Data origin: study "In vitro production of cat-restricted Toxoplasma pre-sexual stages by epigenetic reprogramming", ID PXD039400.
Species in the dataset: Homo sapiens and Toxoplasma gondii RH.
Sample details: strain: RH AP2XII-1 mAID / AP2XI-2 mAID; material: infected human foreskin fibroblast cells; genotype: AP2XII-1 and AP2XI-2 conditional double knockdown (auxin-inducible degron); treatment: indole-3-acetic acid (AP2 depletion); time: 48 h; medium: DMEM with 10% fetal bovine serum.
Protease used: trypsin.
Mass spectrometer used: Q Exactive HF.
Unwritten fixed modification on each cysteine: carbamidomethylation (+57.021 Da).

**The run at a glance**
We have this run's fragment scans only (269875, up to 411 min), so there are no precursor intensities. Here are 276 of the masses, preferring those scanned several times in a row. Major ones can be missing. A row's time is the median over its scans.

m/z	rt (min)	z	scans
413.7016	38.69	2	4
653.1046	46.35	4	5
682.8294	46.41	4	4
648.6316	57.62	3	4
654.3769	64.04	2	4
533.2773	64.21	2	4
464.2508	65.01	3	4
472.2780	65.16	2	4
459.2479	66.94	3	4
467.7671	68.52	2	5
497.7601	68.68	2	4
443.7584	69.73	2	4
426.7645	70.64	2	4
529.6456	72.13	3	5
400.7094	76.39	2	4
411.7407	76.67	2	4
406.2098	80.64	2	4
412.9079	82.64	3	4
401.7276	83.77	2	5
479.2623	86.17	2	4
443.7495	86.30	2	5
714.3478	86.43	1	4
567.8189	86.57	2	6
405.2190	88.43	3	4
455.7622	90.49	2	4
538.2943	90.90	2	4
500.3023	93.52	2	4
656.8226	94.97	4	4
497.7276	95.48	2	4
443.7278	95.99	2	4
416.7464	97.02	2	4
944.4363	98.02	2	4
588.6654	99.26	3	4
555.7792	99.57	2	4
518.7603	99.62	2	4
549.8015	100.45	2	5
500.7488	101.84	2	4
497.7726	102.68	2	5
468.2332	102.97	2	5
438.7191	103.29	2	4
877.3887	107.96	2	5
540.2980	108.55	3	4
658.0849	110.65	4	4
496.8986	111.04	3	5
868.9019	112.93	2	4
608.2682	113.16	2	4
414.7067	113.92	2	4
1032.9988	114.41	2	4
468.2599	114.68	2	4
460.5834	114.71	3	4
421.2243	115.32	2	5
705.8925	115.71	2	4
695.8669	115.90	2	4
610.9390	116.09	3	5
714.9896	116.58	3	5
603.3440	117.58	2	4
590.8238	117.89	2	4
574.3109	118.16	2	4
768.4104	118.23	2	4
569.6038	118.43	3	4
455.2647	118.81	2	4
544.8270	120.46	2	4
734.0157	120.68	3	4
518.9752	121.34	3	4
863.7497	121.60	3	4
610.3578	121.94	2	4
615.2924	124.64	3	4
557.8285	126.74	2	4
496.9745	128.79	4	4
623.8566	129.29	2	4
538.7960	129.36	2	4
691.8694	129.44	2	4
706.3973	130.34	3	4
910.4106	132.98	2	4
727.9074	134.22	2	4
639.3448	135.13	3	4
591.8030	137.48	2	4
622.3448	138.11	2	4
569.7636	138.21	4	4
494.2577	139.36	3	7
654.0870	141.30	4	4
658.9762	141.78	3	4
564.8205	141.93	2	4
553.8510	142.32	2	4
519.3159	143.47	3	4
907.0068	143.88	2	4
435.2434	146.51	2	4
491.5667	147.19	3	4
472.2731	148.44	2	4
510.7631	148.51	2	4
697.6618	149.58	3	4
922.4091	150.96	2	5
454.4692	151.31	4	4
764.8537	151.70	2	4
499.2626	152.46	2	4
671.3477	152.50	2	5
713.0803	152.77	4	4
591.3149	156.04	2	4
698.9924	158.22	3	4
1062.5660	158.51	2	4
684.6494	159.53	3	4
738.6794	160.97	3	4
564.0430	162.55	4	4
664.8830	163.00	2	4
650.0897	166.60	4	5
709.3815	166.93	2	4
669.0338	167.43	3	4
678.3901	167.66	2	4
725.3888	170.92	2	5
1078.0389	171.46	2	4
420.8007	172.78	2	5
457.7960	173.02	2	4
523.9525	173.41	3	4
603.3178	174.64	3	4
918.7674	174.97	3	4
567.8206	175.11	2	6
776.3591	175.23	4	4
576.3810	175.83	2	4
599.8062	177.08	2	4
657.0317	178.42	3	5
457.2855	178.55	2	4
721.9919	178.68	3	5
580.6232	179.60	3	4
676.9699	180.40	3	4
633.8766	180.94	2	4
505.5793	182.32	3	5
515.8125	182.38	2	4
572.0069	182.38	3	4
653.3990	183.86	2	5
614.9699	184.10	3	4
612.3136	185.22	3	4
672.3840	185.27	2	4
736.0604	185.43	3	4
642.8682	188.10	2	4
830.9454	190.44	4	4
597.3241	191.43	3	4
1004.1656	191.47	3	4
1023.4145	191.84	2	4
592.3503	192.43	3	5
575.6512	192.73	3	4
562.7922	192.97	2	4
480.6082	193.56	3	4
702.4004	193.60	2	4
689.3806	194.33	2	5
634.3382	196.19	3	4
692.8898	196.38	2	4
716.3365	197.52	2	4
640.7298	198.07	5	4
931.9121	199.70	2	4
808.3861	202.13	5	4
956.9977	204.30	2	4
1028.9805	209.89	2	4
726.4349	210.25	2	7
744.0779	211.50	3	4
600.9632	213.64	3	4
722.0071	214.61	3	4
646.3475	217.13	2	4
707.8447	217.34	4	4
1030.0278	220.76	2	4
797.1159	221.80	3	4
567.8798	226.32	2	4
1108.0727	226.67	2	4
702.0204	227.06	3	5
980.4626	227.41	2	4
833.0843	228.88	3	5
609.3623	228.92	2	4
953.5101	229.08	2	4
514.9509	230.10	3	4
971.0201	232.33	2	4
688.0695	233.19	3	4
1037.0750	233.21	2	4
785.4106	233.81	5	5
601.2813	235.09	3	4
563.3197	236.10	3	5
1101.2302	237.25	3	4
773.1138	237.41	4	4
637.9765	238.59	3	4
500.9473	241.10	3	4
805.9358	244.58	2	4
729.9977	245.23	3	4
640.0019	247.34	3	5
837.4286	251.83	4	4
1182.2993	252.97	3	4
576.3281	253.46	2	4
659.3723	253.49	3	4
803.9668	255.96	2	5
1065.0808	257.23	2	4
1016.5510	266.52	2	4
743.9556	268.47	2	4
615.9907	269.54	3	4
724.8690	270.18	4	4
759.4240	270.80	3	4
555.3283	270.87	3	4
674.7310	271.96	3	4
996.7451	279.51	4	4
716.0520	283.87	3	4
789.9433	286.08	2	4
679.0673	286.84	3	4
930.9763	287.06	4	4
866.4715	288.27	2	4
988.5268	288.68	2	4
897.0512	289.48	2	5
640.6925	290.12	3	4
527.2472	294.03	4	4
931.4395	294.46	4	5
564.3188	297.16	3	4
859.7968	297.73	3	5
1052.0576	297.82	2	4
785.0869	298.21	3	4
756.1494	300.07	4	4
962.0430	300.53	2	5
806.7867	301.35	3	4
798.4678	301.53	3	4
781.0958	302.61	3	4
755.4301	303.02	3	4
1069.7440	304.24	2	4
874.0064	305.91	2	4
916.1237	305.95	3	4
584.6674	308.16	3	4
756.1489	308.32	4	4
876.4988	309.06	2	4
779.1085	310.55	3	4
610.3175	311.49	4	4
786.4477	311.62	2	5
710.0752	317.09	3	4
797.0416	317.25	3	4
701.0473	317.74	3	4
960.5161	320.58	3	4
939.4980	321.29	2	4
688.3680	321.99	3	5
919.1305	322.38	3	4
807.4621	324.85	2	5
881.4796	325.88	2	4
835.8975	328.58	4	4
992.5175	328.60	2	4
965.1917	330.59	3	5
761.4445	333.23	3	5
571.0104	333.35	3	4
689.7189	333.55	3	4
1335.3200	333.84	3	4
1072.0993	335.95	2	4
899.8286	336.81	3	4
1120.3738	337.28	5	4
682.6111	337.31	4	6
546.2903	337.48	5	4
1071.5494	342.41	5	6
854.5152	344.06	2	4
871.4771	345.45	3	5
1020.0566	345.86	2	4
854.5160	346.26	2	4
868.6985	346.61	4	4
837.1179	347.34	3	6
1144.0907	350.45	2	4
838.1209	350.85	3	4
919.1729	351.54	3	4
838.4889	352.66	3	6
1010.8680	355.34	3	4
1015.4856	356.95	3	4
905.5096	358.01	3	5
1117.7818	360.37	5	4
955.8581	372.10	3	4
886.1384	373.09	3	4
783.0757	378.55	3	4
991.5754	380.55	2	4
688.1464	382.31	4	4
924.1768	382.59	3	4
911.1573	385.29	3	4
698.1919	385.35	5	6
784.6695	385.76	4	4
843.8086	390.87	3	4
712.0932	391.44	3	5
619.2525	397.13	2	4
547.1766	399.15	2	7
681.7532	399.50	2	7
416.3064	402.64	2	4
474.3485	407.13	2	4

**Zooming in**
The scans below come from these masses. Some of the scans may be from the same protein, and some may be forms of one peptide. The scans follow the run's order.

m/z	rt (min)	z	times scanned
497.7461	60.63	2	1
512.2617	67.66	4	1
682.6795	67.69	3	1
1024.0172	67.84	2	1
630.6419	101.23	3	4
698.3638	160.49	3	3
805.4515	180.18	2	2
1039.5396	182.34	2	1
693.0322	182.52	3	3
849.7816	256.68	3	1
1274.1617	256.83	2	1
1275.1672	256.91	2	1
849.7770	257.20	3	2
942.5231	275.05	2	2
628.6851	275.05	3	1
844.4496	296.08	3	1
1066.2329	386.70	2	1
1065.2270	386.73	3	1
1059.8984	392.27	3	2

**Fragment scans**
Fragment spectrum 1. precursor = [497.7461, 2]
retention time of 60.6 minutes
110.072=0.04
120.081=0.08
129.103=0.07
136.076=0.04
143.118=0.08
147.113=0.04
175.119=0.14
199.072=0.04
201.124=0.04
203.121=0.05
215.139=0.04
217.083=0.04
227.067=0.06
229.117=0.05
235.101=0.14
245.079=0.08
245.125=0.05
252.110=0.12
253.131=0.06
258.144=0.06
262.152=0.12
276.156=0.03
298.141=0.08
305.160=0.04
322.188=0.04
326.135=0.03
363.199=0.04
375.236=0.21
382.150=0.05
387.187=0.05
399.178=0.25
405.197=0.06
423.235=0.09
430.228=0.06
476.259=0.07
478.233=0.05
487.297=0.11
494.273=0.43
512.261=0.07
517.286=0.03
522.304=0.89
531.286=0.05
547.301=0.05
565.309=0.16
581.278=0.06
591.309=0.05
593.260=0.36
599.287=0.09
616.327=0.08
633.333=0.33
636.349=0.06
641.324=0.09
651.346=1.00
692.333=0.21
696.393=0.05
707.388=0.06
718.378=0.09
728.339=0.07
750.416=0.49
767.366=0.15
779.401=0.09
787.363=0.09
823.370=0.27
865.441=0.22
Ions assigned:
120.081,immonium F
175.119,y1
201.124,internal IS
217.083,a2
227.067,b2-H2O
229.117,internal VE
245.079,b2
245.125,y2-NH3
262.152,y2
326.135,b3-H2O
375.236,y3
522.304,y4
633.333,y5-H2O
651.346,y5
750.416,y6
865.441,y7
Match: EDVEFISR, confident

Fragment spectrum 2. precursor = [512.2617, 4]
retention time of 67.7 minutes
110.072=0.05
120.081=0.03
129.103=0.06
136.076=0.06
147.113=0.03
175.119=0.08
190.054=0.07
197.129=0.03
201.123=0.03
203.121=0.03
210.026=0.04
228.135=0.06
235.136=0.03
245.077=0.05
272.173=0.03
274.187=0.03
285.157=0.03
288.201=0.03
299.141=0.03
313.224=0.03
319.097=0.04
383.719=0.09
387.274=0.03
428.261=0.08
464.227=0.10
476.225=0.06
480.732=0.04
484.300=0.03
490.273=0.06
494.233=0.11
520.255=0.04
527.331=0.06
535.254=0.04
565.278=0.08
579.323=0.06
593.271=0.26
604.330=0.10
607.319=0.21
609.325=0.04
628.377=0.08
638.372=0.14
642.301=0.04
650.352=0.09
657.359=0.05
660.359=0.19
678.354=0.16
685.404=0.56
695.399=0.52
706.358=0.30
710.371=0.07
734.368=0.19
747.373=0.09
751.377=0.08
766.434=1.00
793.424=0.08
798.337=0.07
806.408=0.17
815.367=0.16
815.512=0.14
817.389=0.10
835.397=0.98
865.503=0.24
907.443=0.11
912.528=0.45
Ions assigned:
110.072,immonium H
175.119,y1
228.135,internal VAG
274.187,y2
285.157,internal VAGG
383.719,y8++
387.274,y3
476.225,b5-H2O
494.233,b5
579.323,a6
607.319,b6
638.372,y6
660.359,b7-H2O
678.354,b7
695.399,y7
766.434,y8
806.408,b8
865.503,y9
Match: LGHADLAQDEMVAGGGHIVR, confident

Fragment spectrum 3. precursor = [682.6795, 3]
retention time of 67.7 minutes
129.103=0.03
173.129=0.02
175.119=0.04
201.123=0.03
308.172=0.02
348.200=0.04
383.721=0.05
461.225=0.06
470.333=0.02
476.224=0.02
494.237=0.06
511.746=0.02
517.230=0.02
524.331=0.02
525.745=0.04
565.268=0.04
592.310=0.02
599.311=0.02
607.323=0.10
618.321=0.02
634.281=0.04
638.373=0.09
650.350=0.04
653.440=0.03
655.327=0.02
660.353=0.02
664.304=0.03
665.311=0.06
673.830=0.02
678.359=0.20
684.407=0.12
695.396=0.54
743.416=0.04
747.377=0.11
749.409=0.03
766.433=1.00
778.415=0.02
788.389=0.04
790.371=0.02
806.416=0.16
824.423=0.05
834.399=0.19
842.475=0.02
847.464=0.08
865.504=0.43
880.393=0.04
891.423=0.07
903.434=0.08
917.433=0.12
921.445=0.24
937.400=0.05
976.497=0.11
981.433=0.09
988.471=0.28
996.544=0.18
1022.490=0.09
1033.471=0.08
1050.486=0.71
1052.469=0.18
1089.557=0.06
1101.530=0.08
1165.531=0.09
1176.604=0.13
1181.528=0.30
Same neutral mass as scan 2, in a different charge state and at about the same time. Recurring here: that scan's b7, b8, y1, y6, y7, y8, y8++ and y9.
Ions assigned:
175.119,y1
308.172,b3
348.200,y7++
383.721,y8++
461.225,b9++
476.224,b5-H2O
494.237,b5
517.230,b10-NH3++
524.331,y4
525.745,b10++
607.323,b6
638.373,y6
660.353,b7-H2O
678.359,b7
695.396,y7
749.409,y8-NH3
766.433,y8
806.416,b8
865.504,y9
903.434,b9-H2O
921.445,b9
996.544,y10
1022.490,a10
1050.486,b10
1181.528,b11
Match: LGHADLAQDEMVAGGGHIVR, confident
Likely interfering peptide: SLIAM[+15.9949]SLQTDDR, charge 2, m/z 683.34; its peaks: b2 201.123, y5 634.281, y7 834.399, y8 981.433, y9 1052.469

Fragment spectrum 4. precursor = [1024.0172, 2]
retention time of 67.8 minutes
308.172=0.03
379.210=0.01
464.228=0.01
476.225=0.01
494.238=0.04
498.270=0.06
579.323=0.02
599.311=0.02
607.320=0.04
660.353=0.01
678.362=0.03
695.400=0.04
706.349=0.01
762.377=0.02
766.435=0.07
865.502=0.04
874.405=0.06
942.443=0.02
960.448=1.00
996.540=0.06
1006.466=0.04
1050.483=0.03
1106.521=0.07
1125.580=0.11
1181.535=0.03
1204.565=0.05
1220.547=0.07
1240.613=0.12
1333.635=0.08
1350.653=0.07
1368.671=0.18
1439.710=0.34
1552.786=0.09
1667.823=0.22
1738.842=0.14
Ions assigned:
308.172,b3
379.210,b4
476.225,b5-H2O
494.238,b5
579.323,a6
607.320,b6
660.353,b7-H2O
678.362,b7
695.400,y7
766.435,y8
865.502,y9
996.540,y10
1050.483,b10
1125.580,y11
1181.535,b11
1240.613,y12
1333.635,b13-H2O
1350.653,y13-H2O
1368.671,y13
1439.710,y14
1552.786,y15
1667.823,y16
1738.842,y17
Match: LGHADLAQDEMVAGGGHIVR at M+1, confident

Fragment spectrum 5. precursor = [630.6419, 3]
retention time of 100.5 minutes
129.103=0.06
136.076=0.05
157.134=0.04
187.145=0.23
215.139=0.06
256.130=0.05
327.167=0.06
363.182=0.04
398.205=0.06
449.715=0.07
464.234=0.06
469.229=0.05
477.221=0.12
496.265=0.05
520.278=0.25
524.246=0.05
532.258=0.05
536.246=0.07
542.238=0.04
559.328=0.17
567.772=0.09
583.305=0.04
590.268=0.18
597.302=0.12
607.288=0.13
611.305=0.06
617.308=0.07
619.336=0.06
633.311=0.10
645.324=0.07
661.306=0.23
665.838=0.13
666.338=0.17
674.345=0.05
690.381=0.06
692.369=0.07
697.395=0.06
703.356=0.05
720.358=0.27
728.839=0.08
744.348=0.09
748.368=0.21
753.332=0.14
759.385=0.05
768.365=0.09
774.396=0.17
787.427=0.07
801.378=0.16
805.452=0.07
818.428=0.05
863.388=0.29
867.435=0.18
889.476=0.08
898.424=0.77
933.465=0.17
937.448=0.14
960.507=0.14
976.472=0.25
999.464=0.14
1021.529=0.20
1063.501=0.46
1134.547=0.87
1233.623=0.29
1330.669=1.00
Ions assigned:
129.103,y1-H2O
187.145,a2
215.139,b2
363.182,y3
464.234,y4
532.258,y9++
542.238,b5-H2O
567.772,y10++
611.305,y5
617.308,y11++
665.838,y12++
666.338,y12++ 13C
748.368,y6
801.378,y14-NH3++
863.388,y7
976.472,y8
1063.501,y9
1134.547,y10
1233.623,y11
1330.669,y12
Match: TLGCQPVASLDHFTTDK, confident
Likely interfering peptide: ALSDHHIYLEGTLLKPNM[+15.9949]VTPGHACTQK, charge 5, m/z 630.32; its peaks: b5 524.246, y5 607.288, b6 661.306, y6 744.348, b7 774.396, y8 898.424, b8 937.448, y9 999.464

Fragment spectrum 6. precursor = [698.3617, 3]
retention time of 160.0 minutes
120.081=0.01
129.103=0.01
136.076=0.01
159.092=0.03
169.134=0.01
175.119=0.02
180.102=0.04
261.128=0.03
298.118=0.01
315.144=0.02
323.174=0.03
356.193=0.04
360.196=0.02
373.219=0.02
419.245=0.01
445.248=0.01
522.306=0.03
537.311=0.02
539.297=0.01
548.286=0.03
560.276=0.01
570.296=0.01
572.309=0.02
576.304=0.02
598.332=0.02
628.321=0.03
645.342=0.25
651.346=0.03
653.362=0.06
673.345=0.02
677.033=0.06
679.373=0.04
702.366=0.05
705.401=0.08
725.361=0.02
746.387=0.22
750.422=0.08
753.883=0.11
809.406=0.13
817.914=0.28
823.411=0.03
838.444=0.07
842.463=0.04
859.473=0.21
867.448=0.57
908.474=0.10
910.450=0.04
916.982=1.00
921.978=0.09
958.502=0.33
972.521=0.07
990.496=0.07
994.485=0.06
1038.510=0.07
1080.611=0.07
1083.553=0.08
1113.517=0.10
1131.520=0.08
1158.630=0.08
Relative to scan 1, the neutral mass is about 1098.59 Da heavier. Recurring here: that scan's y1, y4, y5 and y6.
Ions assigned:
120.081,immonium F
175.119,y1
261.128,b2
356.193,internal QNI
360.196,b3
522.306,y4
570.296,b5-NH3
651.346,y5
677.033,parent-CH4SO+++
750.422,y6
753.883,y12++
809.406,y13-NH3++
817.914,y13++
867.448,y14++
908.474,y15-NH3++
916.982,y15++
958.502,y16-CH4SO++
990.496,y16++
994.485,y8
Match: IM[+15.9949]VVQNIEREDVEFISR, confident

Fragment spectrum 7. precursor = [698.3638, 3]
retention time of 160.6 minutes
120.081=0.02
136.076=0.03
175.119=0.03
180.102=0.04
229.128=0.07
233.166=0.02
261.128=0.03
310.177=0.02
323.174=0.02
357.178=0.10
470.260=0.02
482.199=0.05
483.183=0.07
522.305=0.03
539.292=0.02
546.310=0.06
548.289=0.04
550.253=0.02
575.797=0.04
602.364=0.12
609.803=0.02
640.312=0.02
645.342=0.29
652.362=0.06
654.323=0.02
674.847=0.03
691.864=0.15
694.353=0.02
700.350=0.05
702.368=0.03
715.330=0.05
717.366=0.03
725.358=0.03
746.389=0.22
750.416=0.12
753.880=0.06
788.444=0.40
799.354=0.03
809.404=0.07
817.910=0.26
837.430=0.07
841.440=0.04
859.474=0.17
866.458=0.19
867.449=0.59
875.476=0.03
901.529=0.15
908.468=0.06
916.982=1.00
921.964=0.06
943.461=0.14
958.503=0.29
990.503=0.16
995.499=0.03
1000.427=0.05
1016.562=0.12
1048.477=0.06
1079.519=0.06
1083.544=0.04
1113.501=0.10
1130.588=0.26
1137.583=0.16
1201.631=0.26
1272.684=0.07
The same precursor as scan 6. Recurring here: that scan's y1, y4, y6, y12++, y13++, y14++, y15++ and y16++.
Ions assigned:
120.081,immonium F
175.119,y1
261.128,b2
357.178,internal NIE
522.305,y4
575.797,y9++
750.416,y6
753.880,y12++
809.404,y13-NH3++
817.910,y13++
867.449,y14++
908.468,y15-NH3++
916.982,y15++
958.503,y16-CH4SO++
990.503,y16++
Match: IM[+15.9949]VVQNIEREDVEFISR, confident

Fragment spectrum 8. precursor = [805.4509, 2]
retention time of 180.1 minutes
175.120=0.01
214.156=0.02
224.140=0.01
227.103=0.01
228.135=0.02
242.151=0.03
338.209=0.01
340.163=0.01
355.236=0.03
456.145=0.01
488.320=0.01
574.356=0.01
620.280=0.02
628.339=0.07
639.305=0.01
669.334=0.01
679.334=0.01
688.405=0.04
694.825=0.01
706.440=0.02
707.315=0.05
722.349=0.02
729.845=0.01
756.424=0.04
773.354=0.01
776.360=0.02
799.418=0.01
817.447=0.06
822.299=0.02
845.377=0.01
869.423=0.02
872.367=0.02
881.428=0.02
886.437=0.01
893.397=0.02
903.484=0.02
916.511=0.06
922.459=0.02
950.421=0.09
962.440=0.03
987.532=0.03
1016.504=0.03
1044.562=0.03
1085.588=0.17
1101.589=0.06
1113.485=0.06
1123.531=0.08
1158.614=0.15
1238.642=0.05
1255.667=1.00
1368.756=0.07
Ions assigned:
175.120,y1
214.156,a2
224.140,b2-H2O
228.135,internal GAV
242.151,b2
338.209,b3-NH3
340.163,internal PGGGA
355.236,b3
488.320,y4
628.339,y13++
688.405,y6
817.447,y7
916.511,y8
1044.562,y10
1101.589,y11
1158.614,y12
1238.642,y13-NH3
1255.667,y13
1368.756,y14
Match: QLLPGGGAVEAELSLR, confident

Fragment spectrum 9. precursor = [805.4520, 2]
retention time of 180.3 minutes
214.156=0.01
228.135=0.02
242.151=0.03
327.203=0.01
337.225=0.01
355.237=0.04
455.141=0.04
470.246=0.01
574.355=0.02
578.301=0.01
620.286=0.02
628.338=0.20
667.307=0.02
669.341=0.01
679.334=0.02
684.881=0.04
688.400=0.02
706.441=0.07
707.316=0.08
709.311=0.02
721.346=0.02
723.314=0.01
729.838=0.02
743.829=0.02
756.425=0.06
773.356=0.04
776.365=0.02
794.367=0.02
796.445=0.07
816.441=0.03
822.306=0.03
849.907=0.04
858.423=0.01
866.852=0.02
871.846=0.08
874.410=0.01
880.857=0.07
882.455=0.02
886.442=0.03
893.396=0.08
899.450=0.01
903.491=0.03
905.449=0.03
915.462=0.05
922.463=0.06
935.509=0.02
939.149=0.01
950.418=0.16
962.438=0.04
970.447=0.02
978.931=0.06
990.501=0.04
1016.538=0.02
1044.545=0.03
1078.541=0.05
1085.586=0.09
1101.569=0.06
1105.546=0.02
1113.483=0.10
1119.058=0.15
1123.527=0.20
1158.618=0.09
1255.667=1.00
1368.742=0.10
Same precursor as scan 8 and at about the same time. Shared peaks include scan 8's b2, b3, y6, y12, y13, y13++ and y14.
Ions assigned:
214.156,a2
228.135,internal GAV
242.151,b2
337.225,b3-H2O
355.237,b3
628.338,y13++
684.881,y14++
688.400,y6
796.445,parent-H2O++
1105.546,b12-NH3
1158.618,y12
1255.667,y13
1368.742,y14
Match: QLLPGGGAVEAELSLR, probable

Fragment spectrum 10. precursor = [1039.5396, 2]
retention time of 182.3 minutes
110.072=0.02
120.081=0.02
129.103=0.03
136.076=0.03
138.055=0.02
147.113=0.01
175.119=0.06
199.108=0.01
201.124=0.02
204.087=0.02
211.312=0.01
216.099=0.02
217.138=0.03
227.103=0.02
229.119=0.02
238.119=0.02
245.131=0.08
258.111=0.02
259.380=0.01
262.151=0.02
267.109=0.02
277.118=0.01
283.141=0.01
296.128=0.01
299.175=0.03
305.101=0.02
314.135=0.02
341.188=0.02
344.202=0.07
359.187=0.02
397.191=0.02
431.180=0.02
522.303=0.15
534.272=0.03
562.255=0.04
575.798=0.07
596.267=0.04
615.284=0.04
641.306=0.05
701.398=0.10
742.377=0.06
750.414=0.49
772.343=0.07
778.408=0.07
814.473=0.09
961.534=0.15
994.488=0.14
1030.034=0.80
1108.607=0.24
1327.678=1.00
Ions assigned:
120.081,immonium F
175.119,y1
201.124,internal IS
217.138,a2
229.119,internal VE
245.131,b2
262.151,y2
277.118,internal EF
344.202,b3
522.303,y4
575.798,y9++
750.414,y6
994.488,y8
1030.034,parent-H2O++
1327.678,b11
Match: IMVVQNIEREDVEFISR at M+1, confident

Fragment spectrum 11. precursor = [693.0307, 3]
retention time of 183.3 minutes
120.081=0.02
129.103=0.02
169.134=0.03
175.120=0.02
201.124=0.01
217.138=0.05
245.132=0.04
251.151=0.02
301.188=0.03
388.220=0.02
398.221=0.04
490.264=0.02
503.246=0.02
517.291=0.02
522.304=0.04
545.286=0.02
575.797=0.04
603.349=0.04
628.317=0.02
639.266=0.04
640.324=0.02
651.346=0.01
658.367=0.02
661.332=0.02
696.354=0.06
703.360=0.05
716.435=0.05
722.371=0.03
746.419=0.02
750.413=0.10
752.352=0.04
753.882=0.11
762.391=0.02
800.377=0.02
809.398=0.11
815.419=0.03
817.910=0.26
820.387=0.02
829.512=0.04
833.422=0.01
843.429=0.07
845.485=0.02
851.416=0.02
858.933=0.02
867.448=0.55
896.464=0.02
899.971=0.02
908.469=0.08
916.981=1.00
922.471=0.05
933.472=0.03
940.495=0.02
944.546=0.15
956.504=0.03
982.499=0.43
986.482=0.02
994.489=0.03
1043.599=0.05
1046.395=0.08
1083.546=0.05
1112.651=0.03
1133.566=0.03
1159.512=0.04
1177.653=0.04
Against scan 6, the neutral mass is about 15.99 Da lighter. The peaks in common include that scan's y4, y5, y6, y8, y12++, y13++, y14++ and y15++. Moved by the same mass, divided by the ion's charge: scan 6's b2 to 245.132, y16++ to 982.499.
Ions assigned:
120.081,immonium F
175.120,y1
201.124,internal IS
217.138,a2
245.132,b2
522.304,y4
575.797,y9++
640.324,y10++
651.346,y5
750.413,y6
753.882,y12++
809.398,y13-NH3++
817.910,y13++
858.933,y14-NH3++
867.448,y14++
908.469,b15++
916.981,y15++
982.499,y16++
994.489,y8
1133.566,y9-NH3
Match: IMVVQNIEREDVEFISR, confident

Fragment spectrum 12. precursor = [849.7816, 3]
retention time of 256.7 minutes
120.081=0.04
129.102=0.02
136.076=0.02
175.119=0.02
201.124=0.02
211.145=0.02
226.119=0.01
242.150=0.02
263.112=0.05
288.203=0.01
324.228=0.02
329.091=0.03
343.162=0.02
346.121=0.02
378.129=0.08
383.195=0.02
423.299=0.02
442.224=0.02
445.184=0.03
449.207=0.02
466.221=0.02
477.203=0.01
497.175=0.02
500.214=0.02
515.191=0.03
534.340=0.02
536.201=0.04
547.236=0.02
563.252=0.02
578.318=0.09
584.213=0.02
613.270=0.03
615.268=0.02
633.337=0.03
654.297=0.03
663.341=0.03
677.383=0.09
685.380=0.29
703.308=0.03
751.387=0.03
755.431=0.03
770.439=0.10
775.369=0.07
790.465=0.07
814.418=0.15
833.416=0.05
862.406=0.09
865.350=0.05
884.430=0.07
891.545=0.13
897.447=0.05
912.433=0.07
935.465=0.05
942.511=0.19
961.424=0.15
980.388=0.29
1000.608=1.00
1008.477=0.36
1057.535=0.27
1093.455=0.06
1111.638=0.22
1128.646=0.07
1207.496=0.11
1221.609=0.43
Ions assigned:
129.102,y1-H2O
324.228,internal PLL
329.091,b3-NH3
343.162,internal DIN
346.121,b3
423.299,internal PLLV
445.184,b4
515.191,b5-NH3
578.318,y6
677.383,y7
790.465,y8
865.350,b8
980.388,b9
1000.608,y10
1093.455,b10
1111.638,y11-NH3
1128.646,y11
1207.496,b11
Match: QGCVSSM[+15.9949]VDINVLQPLLVSSSAVK, probable

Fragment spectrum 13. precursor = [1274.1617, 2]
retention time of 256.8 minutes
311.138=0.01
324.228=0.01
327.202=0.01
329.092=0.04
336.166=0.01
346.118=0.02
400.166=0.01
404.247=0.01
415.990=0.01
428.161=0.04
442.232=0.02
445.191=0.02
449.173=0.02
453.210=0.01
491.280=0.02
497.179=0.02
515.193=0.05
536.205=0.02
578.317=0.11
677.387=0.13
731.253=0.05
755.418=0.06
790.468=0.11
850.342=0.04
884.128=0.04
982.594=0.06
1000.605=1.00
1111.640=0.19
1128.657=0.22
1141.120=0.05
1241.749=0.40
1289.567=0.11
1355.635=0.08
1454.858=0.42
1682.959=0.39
Same neutral mass as scan 12, at another charge and at about the same time. Recurring here: that scan's b3, b4, y6, y7, y8, y10 and y11.
Ions assigned:
324.228,internal PLL
327.202,internal INV
329.092,b3-NH3
346.118,b3
404.247,y4
428.161,b4-NH3
442.232,internal VDIN
445.191,b4
449.173,internal SM[+15.9949]VD
491.280,y5
515.193,b5-NH3
578.317,y6
677.387,y7
790.468,y8
982.594,y10-H2O
1000.605,y10
1111.640,y11-NH3
1128.657,y11
1241.749,y12
1289.567,b12-NH3
1454.858,y14
1682.959,y16
Match: QGCVSSM[+15.9949]VDINVLQPLLVSSSAVK, confident

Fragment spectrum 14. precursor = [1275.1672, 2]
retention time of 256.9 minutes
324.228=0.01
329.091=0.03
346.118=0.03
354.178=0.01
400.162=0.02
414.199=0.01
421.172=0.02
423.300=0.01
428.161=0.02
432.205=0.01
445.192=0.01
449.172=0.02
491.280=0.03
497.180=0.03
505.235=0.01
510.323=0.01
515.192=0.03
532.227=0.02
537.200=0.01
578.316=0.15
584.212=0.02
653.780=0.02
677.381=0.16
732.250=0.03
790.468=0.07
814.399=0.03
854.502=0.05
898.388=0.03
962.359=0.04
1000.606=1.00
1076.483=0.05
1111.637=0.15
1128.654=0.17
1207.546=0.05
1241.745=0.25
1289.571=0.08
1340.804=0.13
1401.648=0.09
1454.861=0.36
Ions assigned:
324.228,internal PLL
329.091,b3-NH3
346.118,b3
423.300,internal PLLV
428.161,b4-NH3
445.192,b4
449.172,internal SM[+15.9949]VD
491.280,y5
515.192,b5-NH3
532.227,b5
578.316,y6
677.381,y7
790.468,y8
962.359,b9-H2O
1000.606,y10
1111.637,y11-NH3
1128.654,y11
1241.745,y12
1289.571,b12-NH3
1340.804,y13
1401.648,b13-H2O
1454.861,y14
Match: QGCVSSM[+15.9949]VDINVLQPLLVSSSAVK at M+2, confident

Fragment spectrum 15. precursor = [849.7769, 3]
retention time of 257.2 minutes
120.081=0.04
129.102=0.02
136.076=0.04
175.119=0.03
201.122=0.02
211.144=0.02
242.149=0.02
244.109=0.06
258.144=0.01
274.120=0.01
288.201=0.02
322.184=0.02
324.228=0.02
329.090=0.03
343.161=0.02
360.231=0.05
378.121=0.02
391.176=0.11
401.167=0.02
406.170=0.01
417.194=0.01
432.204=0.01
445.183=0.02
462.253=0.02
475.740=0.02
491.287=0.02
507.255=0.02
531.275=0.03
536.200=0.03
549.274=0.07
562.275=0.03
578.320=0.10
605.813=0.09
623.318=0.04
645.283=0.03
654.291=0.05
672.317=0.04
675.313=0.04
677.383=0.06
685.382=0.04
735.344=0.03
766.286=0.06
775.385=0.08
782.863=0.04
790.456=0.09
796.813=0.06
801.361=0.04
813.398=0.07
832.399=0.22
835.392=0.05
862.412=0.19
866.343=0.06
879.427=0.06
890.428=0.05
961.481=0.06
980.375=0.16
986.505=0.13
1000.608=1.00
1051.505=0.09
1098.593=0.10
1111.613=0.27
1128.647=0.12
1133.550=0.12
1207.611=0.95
Same neutral mass as scan 13, at another charge and at about the same time. Shared peaks include that scan's b4, y5, y6, y7, y8, y10 and y11.
Ions assigned:
129.102,y1-H2O
258.144,internal SAV
324.228,internal PLL
329.090,b3-NH3
343.161,internal DIN
417.194,a4
445.183,b4
491.287,y5
578.320,y6
677.383,y7
766.286,b7
790.456,y8
801.361,b8-CH4SO
980.375,b9
1000.608,y10
1128.647,y11
Match: QGCVSSM[+15.9949]VDINVLQPLLVSSSAVK, probable

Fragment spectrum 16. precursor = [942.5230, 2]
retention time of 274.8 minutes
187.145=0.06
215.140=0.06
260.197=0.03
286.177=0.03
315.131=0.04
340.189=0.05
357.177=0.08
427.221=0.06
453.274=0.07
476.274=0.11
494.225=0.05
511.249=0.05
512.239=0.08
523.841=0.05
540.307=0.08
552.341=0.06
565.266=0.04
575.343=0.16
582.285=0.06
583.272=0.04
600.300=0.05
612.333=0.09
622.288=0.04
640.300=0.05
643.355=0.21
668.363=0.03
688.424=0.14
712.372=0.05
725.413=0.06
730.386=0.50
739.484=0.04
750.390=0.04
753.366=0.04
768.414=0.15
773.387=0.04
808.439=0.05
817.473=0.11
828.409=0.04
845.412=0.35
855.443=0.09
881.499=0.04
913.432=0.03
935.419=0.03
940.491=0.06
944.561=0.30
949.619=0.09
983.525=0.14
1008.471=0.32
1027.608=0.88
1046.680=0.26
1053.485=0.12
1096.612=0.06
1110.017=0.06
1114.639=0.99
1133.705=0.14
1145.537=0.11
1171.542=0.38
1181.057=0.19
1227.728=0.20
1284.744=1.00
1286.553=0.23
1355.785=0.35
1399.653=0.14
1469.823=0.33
Ions assigned:
187.145,a2
215.140,b2
260.197,y2
286.177,b3
315.131,internal AEN
340.189,internal PLE
427.221,internal SPLE
453.274,internal PLEI
476.274,y4
511.249,b5-H2O
512.239,b5-NH3
552.341,internal PLEIV
575.343,y5
582.285,b6-H2O
583.272,b6-NH3
600.300,b6
640.300,b7-NH3
688.424,y6
817.473,y7
1027.608,y9
1114.639,y10
1227.728,y11
1284.744,y12
1355.785,y13
1469.823,y14
Match: TLAENAGLSPLEIVTDLK, confident

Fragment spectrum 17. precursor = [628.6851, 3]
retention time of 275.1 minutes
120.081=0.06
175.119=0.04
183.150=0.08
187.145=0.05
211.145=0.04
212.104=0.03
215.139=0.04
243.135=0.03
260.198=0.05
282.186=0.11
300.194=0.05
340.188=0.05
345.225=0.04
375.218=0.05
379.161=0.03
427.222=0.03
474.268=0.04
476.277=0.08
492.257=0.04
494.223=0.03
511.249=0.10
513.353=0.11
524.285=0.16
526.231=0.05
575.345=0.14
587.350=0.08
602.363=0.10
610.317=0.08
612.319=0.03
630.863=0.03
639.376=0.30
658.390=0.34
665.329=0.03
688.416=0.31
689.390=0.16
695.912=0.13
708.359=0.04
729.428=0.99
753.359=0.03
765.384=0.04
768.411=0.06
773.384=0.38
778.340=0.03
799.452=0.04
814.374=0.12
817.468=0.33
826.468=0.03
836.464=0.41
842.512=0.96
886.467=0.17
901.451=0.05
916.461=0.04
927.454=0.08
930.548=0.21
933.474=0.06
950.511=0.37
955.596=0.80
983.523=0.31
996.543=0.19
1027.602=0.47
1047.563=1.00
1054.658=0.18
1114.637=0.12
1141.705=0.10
Same neutral mass as scan 16, in a different charge state and at about the same time. Shared peaks include scan 16's b2, y2, y4, y5, y6, y7, y9 and y10.
Ions assigned:
187.145,a2
215.139,b2
260.198,y2
375.218,y3
476.277,y4
511.249,b5-H2O
575.345,y5
688.416,y6
799.452,y7-H2O
817.468,y7
930.548,y8
1027.602,y9
1114.637,y10
Match: TLAENAGLSPLEIVTDLK, confident

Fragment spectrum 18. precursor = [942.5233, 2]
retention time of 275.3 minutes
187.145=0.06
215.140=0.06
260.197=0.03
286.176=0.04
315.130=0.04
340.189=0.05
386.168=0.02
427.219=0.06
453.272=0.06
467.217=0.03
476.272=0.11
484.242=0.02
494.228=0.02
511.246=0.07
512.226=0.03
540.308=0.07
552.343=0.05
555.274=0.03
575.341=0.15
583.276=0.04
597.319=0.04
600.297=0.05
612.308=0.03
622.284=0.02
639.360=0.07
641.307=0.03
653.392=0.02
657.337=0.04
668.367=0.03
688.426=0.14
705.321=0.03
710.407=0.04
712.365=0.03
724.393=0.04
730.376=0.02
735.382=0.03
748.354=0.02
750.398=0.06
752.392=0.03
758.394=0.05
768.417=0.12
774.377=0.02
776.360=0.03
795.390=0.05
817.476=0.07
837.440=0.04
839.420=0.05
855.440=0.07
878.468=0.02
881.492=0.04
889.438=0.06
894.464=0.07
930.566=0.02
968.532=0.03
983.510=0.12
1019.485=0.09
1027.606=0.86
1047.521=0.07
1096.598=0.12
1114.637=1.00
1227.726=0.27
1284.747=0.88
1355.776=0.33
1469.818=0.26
The same precursor as scan 16. The peaks in common include that scan's y6, y7, y9, y10, y11, y12, y13 and y14.
Ions assigned:
187.145,a2
215.140,b2
260.197,y2
286.176,b3
315.130,internal AEN
340.189,internal PLE
386.168,internal AENA
427.219,internal SPLE
453.272,internal PLEI
476.272,y4
552.343,internal PLEIV
575.341,y5
583.276,b6-NH3
600.297,b6
653.392,internal PLEIVT
688.426,y6
752.392,b8-H2O
817.476,y7
839.420,b9-H2O
1027.606,y9
1114.637,y10
1227.726,y11
1284.747,y12
1355.776,y13
1469.818,y14
Match: TLAENAGLSPLEIVTDLK, confident

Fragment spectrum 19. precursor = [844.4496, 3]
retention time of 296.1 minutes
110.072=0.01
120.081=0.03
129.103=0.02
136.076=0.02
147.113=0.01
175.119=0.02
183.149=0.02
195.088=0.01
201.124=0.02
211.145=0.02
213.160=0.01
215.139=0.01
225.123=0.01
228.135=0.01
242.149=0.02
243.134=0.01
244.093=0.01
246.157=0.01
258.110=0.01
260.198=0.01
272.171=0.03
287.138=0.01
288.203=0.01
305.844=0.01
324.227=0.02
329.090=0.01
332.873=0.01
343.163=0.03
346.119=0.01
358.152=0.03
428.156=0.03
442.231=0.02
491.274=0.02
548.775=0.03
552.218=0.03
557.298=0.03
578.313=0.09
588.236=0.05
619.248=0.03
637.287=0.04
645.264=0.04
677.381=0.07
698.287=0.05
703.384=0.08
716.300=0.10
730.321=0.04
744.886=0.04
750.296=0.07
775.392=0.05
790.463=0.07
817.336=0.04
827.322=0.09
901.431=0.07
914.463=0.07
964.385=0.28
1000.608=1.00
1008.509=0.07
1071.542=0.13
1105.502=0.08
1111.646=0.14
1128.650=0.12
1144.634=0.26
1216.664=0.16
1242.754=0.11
Compared with scan 13, the neutral mass is about 15.98 Da lighter. Recurring here: scan 13's b3, y5, y6, y7, y8, y10 and y11.
Ions assigned:
129.103,y1-H2O
147.113,y1
183.149,internal PL-CO
211.145,internal PL
213.160,internal VL
228.135,internal IN
242.149,internal LQ
324.227,internal PLL
329.090,b3-NH3
343.163,internal DIN
346.119,b3
428.156,b4-NH3
442.231,internal VDIN
491.274,y5
578.313,y6
619.248,b6
677.381,y7
750.296,b7
790.463,y8
964.385,b9
1000.608,y10
1111.646,y11-NH3
1128.650,y11
Match: QGCVSSMVDINVLQPLLVSSSAVK, probable

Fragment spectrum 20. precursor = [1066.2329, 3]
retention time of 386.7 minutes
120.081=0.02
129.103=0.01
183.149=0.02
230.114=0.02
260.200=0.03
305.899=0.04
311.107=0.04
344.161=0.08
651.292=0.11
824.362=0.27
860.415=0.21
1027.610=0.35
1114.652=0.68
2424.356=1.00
Ions assigned:
129.103,y1-H2O
260.200,y2
311.107,b2
824.362,b7
1027.610,y9
1114.652,y10
Match: M[+15.9949]YAEALELIPYTLAENAGLSPLEIVTDLK at M+3, possible

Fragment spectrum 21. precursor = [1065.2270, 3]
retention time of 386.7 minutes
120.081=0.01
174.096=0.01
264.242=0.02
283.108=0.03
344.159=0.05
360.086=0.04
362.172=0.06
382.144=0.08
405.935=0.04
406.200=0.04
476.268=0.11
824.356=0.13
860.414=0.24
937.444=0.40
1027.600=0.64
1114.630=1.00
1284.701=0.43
Relative to scan 17, the neutral mass is about 1309.63 Da heavier. Recurring here: that scan's y4, y9 and y10.
Ions assigned:
283.108,a2
344.159,internal PYT-H2O
362.172,internal PYT
382.144,b3
476.268,y4
824.356,b7
937.444,b8
1027.600,y9
1114.630,y10
Match: M[+15.9949]YAEALELIPYTLAENAGLSPLEIVTDLK, possible

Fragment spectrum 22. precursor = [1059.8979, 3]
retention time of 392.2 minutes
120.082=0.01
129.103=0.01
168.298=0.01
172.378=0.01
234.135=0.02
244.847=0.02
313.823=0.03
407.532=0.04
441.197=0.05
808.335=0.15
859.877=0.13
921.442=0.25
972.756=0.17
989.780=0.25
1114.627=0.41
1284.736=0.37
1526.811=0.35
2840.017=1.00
Ions assigned:
129.103,y1-H2O
921.442,b8
1114.627,y10
1284.736,y12
Match: MYAEALELIPYTLAENAGLSPLEIVTDLK, possible

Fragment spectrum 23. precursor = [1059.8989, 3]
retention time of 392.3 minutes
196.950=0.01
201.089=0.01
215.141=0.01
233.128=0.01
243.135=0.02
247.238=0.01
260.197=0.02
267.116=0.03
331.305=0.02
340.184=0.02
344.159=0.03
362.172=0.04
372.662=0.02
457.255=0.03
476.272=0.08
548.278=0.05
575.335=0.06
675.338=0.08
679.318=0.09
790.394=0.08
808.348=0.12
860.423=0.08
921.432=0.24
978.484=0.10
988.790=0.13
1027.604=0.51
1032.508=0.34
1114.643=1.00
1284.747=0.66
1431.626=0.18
Relative to scan 17, the neutral mass is about 1293.64 Da heavier. The peaks in common include scan 17's y2, y4, y5, y9 and y10.
Ions assigned:
201.089,internal AE
243.135,internal LE
260.197,y2
267.116,a2
340.184,internal PLE
344.159,internal PYT-H2O
362.172,internal PYT
476.272,y4
575.335,y5
675.338,internal PYTLAE
679.318,b6
808.348,b7
921.432,b8
1027.604,y9
1114.643,y10
1284.747,y12
Match: MYAEALELIPYTLAENAGLSPLEIVTDLK, probable

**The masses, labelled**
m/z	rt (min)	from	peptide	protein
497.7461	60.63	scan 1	EDVEFISR	T-complex protein 1 subunit delta (A0A7J6K5G8)
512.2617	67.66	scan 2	LGHADLAQDEMVAGGGHIVR	T-complex protein 1 subunit delta (A0A7J6K5G8)
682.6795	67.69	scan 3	LGHADLAQDEMVAGGGHIVR	T-complex protein 1 subunit delta (A0A7J6K5G8)
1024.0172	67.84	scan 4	LGHADLAQDEMVAGGGHIVR at M+1	T-complex protein 1 subunit delta (A0A7J6K5G8)
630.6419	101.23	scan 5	TLGCQPVASLDHFTTDK	T-complex protein 1 subunit delta (A0A7J6K5G8)
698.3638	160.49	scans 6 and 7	IM[+15.9949]VVQNIEREDVEFISR	T-complex protein 1 subunit delta (A0A7J6K5G8)
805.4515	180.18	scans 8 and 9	QLLPGGGAVEAELSLR	T-complex protein 1 subunit delta (A0A7J6K5G8)
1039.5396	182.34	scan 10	IMVVQNIEREDVEFISR at M+1	T-complex protein 1 subunit delta (A0A7J6K5G8)
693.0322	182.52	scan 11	IMVVQNIEREDVEFISR	T-complex protein 1 subunit delta (A0A7J6K5G8)
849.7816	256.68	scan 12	QGCVSSM[+15.9949]VDINVLQPLLVSSSAVK	T-complex protein 1 subunit delta (A0A7J6K5G8)
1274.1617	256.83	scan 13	QGCVSSM[+15.9949]VDINVLQPLLVSSSAVK	T-complex protein 1 subunit delta (A0A7J6K5G8)
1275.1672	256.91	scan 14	QGCVSSM[+15.9949]VDINVLQPLLVSSSAVK at M+2	T-complex protein 1 subunit delta (A0A7J6K5G8)
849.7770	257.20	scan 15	QGCVSSM[+15.9949]VDINVLQPLLVSSSAVK	T-complex protein 1 subunit delta (A0A7J6K5G8)
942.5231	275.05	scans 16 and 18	TLAENAGLSPLEIVTDLK	T-complex protein 1 subunit delta (A0A7J6K5G8)
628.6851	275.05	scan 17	TLAENAGLSPLEIVTDLK	T-complex protein 1 subunit delta (A0A7J6K5G8)
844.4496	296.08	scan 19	QGCVSSMVDINVLQPLLVSSSAVK	T-complex protein 1 subunit delta (A0A7J6K5G8)
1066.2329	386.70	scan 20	M[+15.9949]YAEALELIPYTLAENAGLSPLEIVTDLK at M+3 (uncertain)	T-complex protein 1 subunit delta (A0A7J6K5G8), if the peptide is right
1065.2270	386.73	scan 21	M[+15.9949]YAEALELIPYTLAENAGLSPLEIVTDLK (uncertain)	T-complex protein 1 subunit delta (A0A7J6K5G8), if the peptide is right
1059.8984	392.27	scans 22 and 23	MYAEALELIPYTLAENAGLSPLEIVTDLK	T-complex protein 1 subunit delta (A0A7J6K5G8)

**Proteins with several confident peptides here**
- Scans 1, 2, 3, 4, 5, 6, 7, 8, 9, 10, 11, 12, 13, 14, 15, 16, 17, 18, 19 and 23: 8 peptides of T-complex protein 1 subunit delta (TGRH88_078930, A0A7J6K5G8, Toxoplasma gondii). These scans cover residues 326-379, 423-438, 456-484 and 500-523 of its 542 residues. Scans 20, 21 and 22 may belong here too.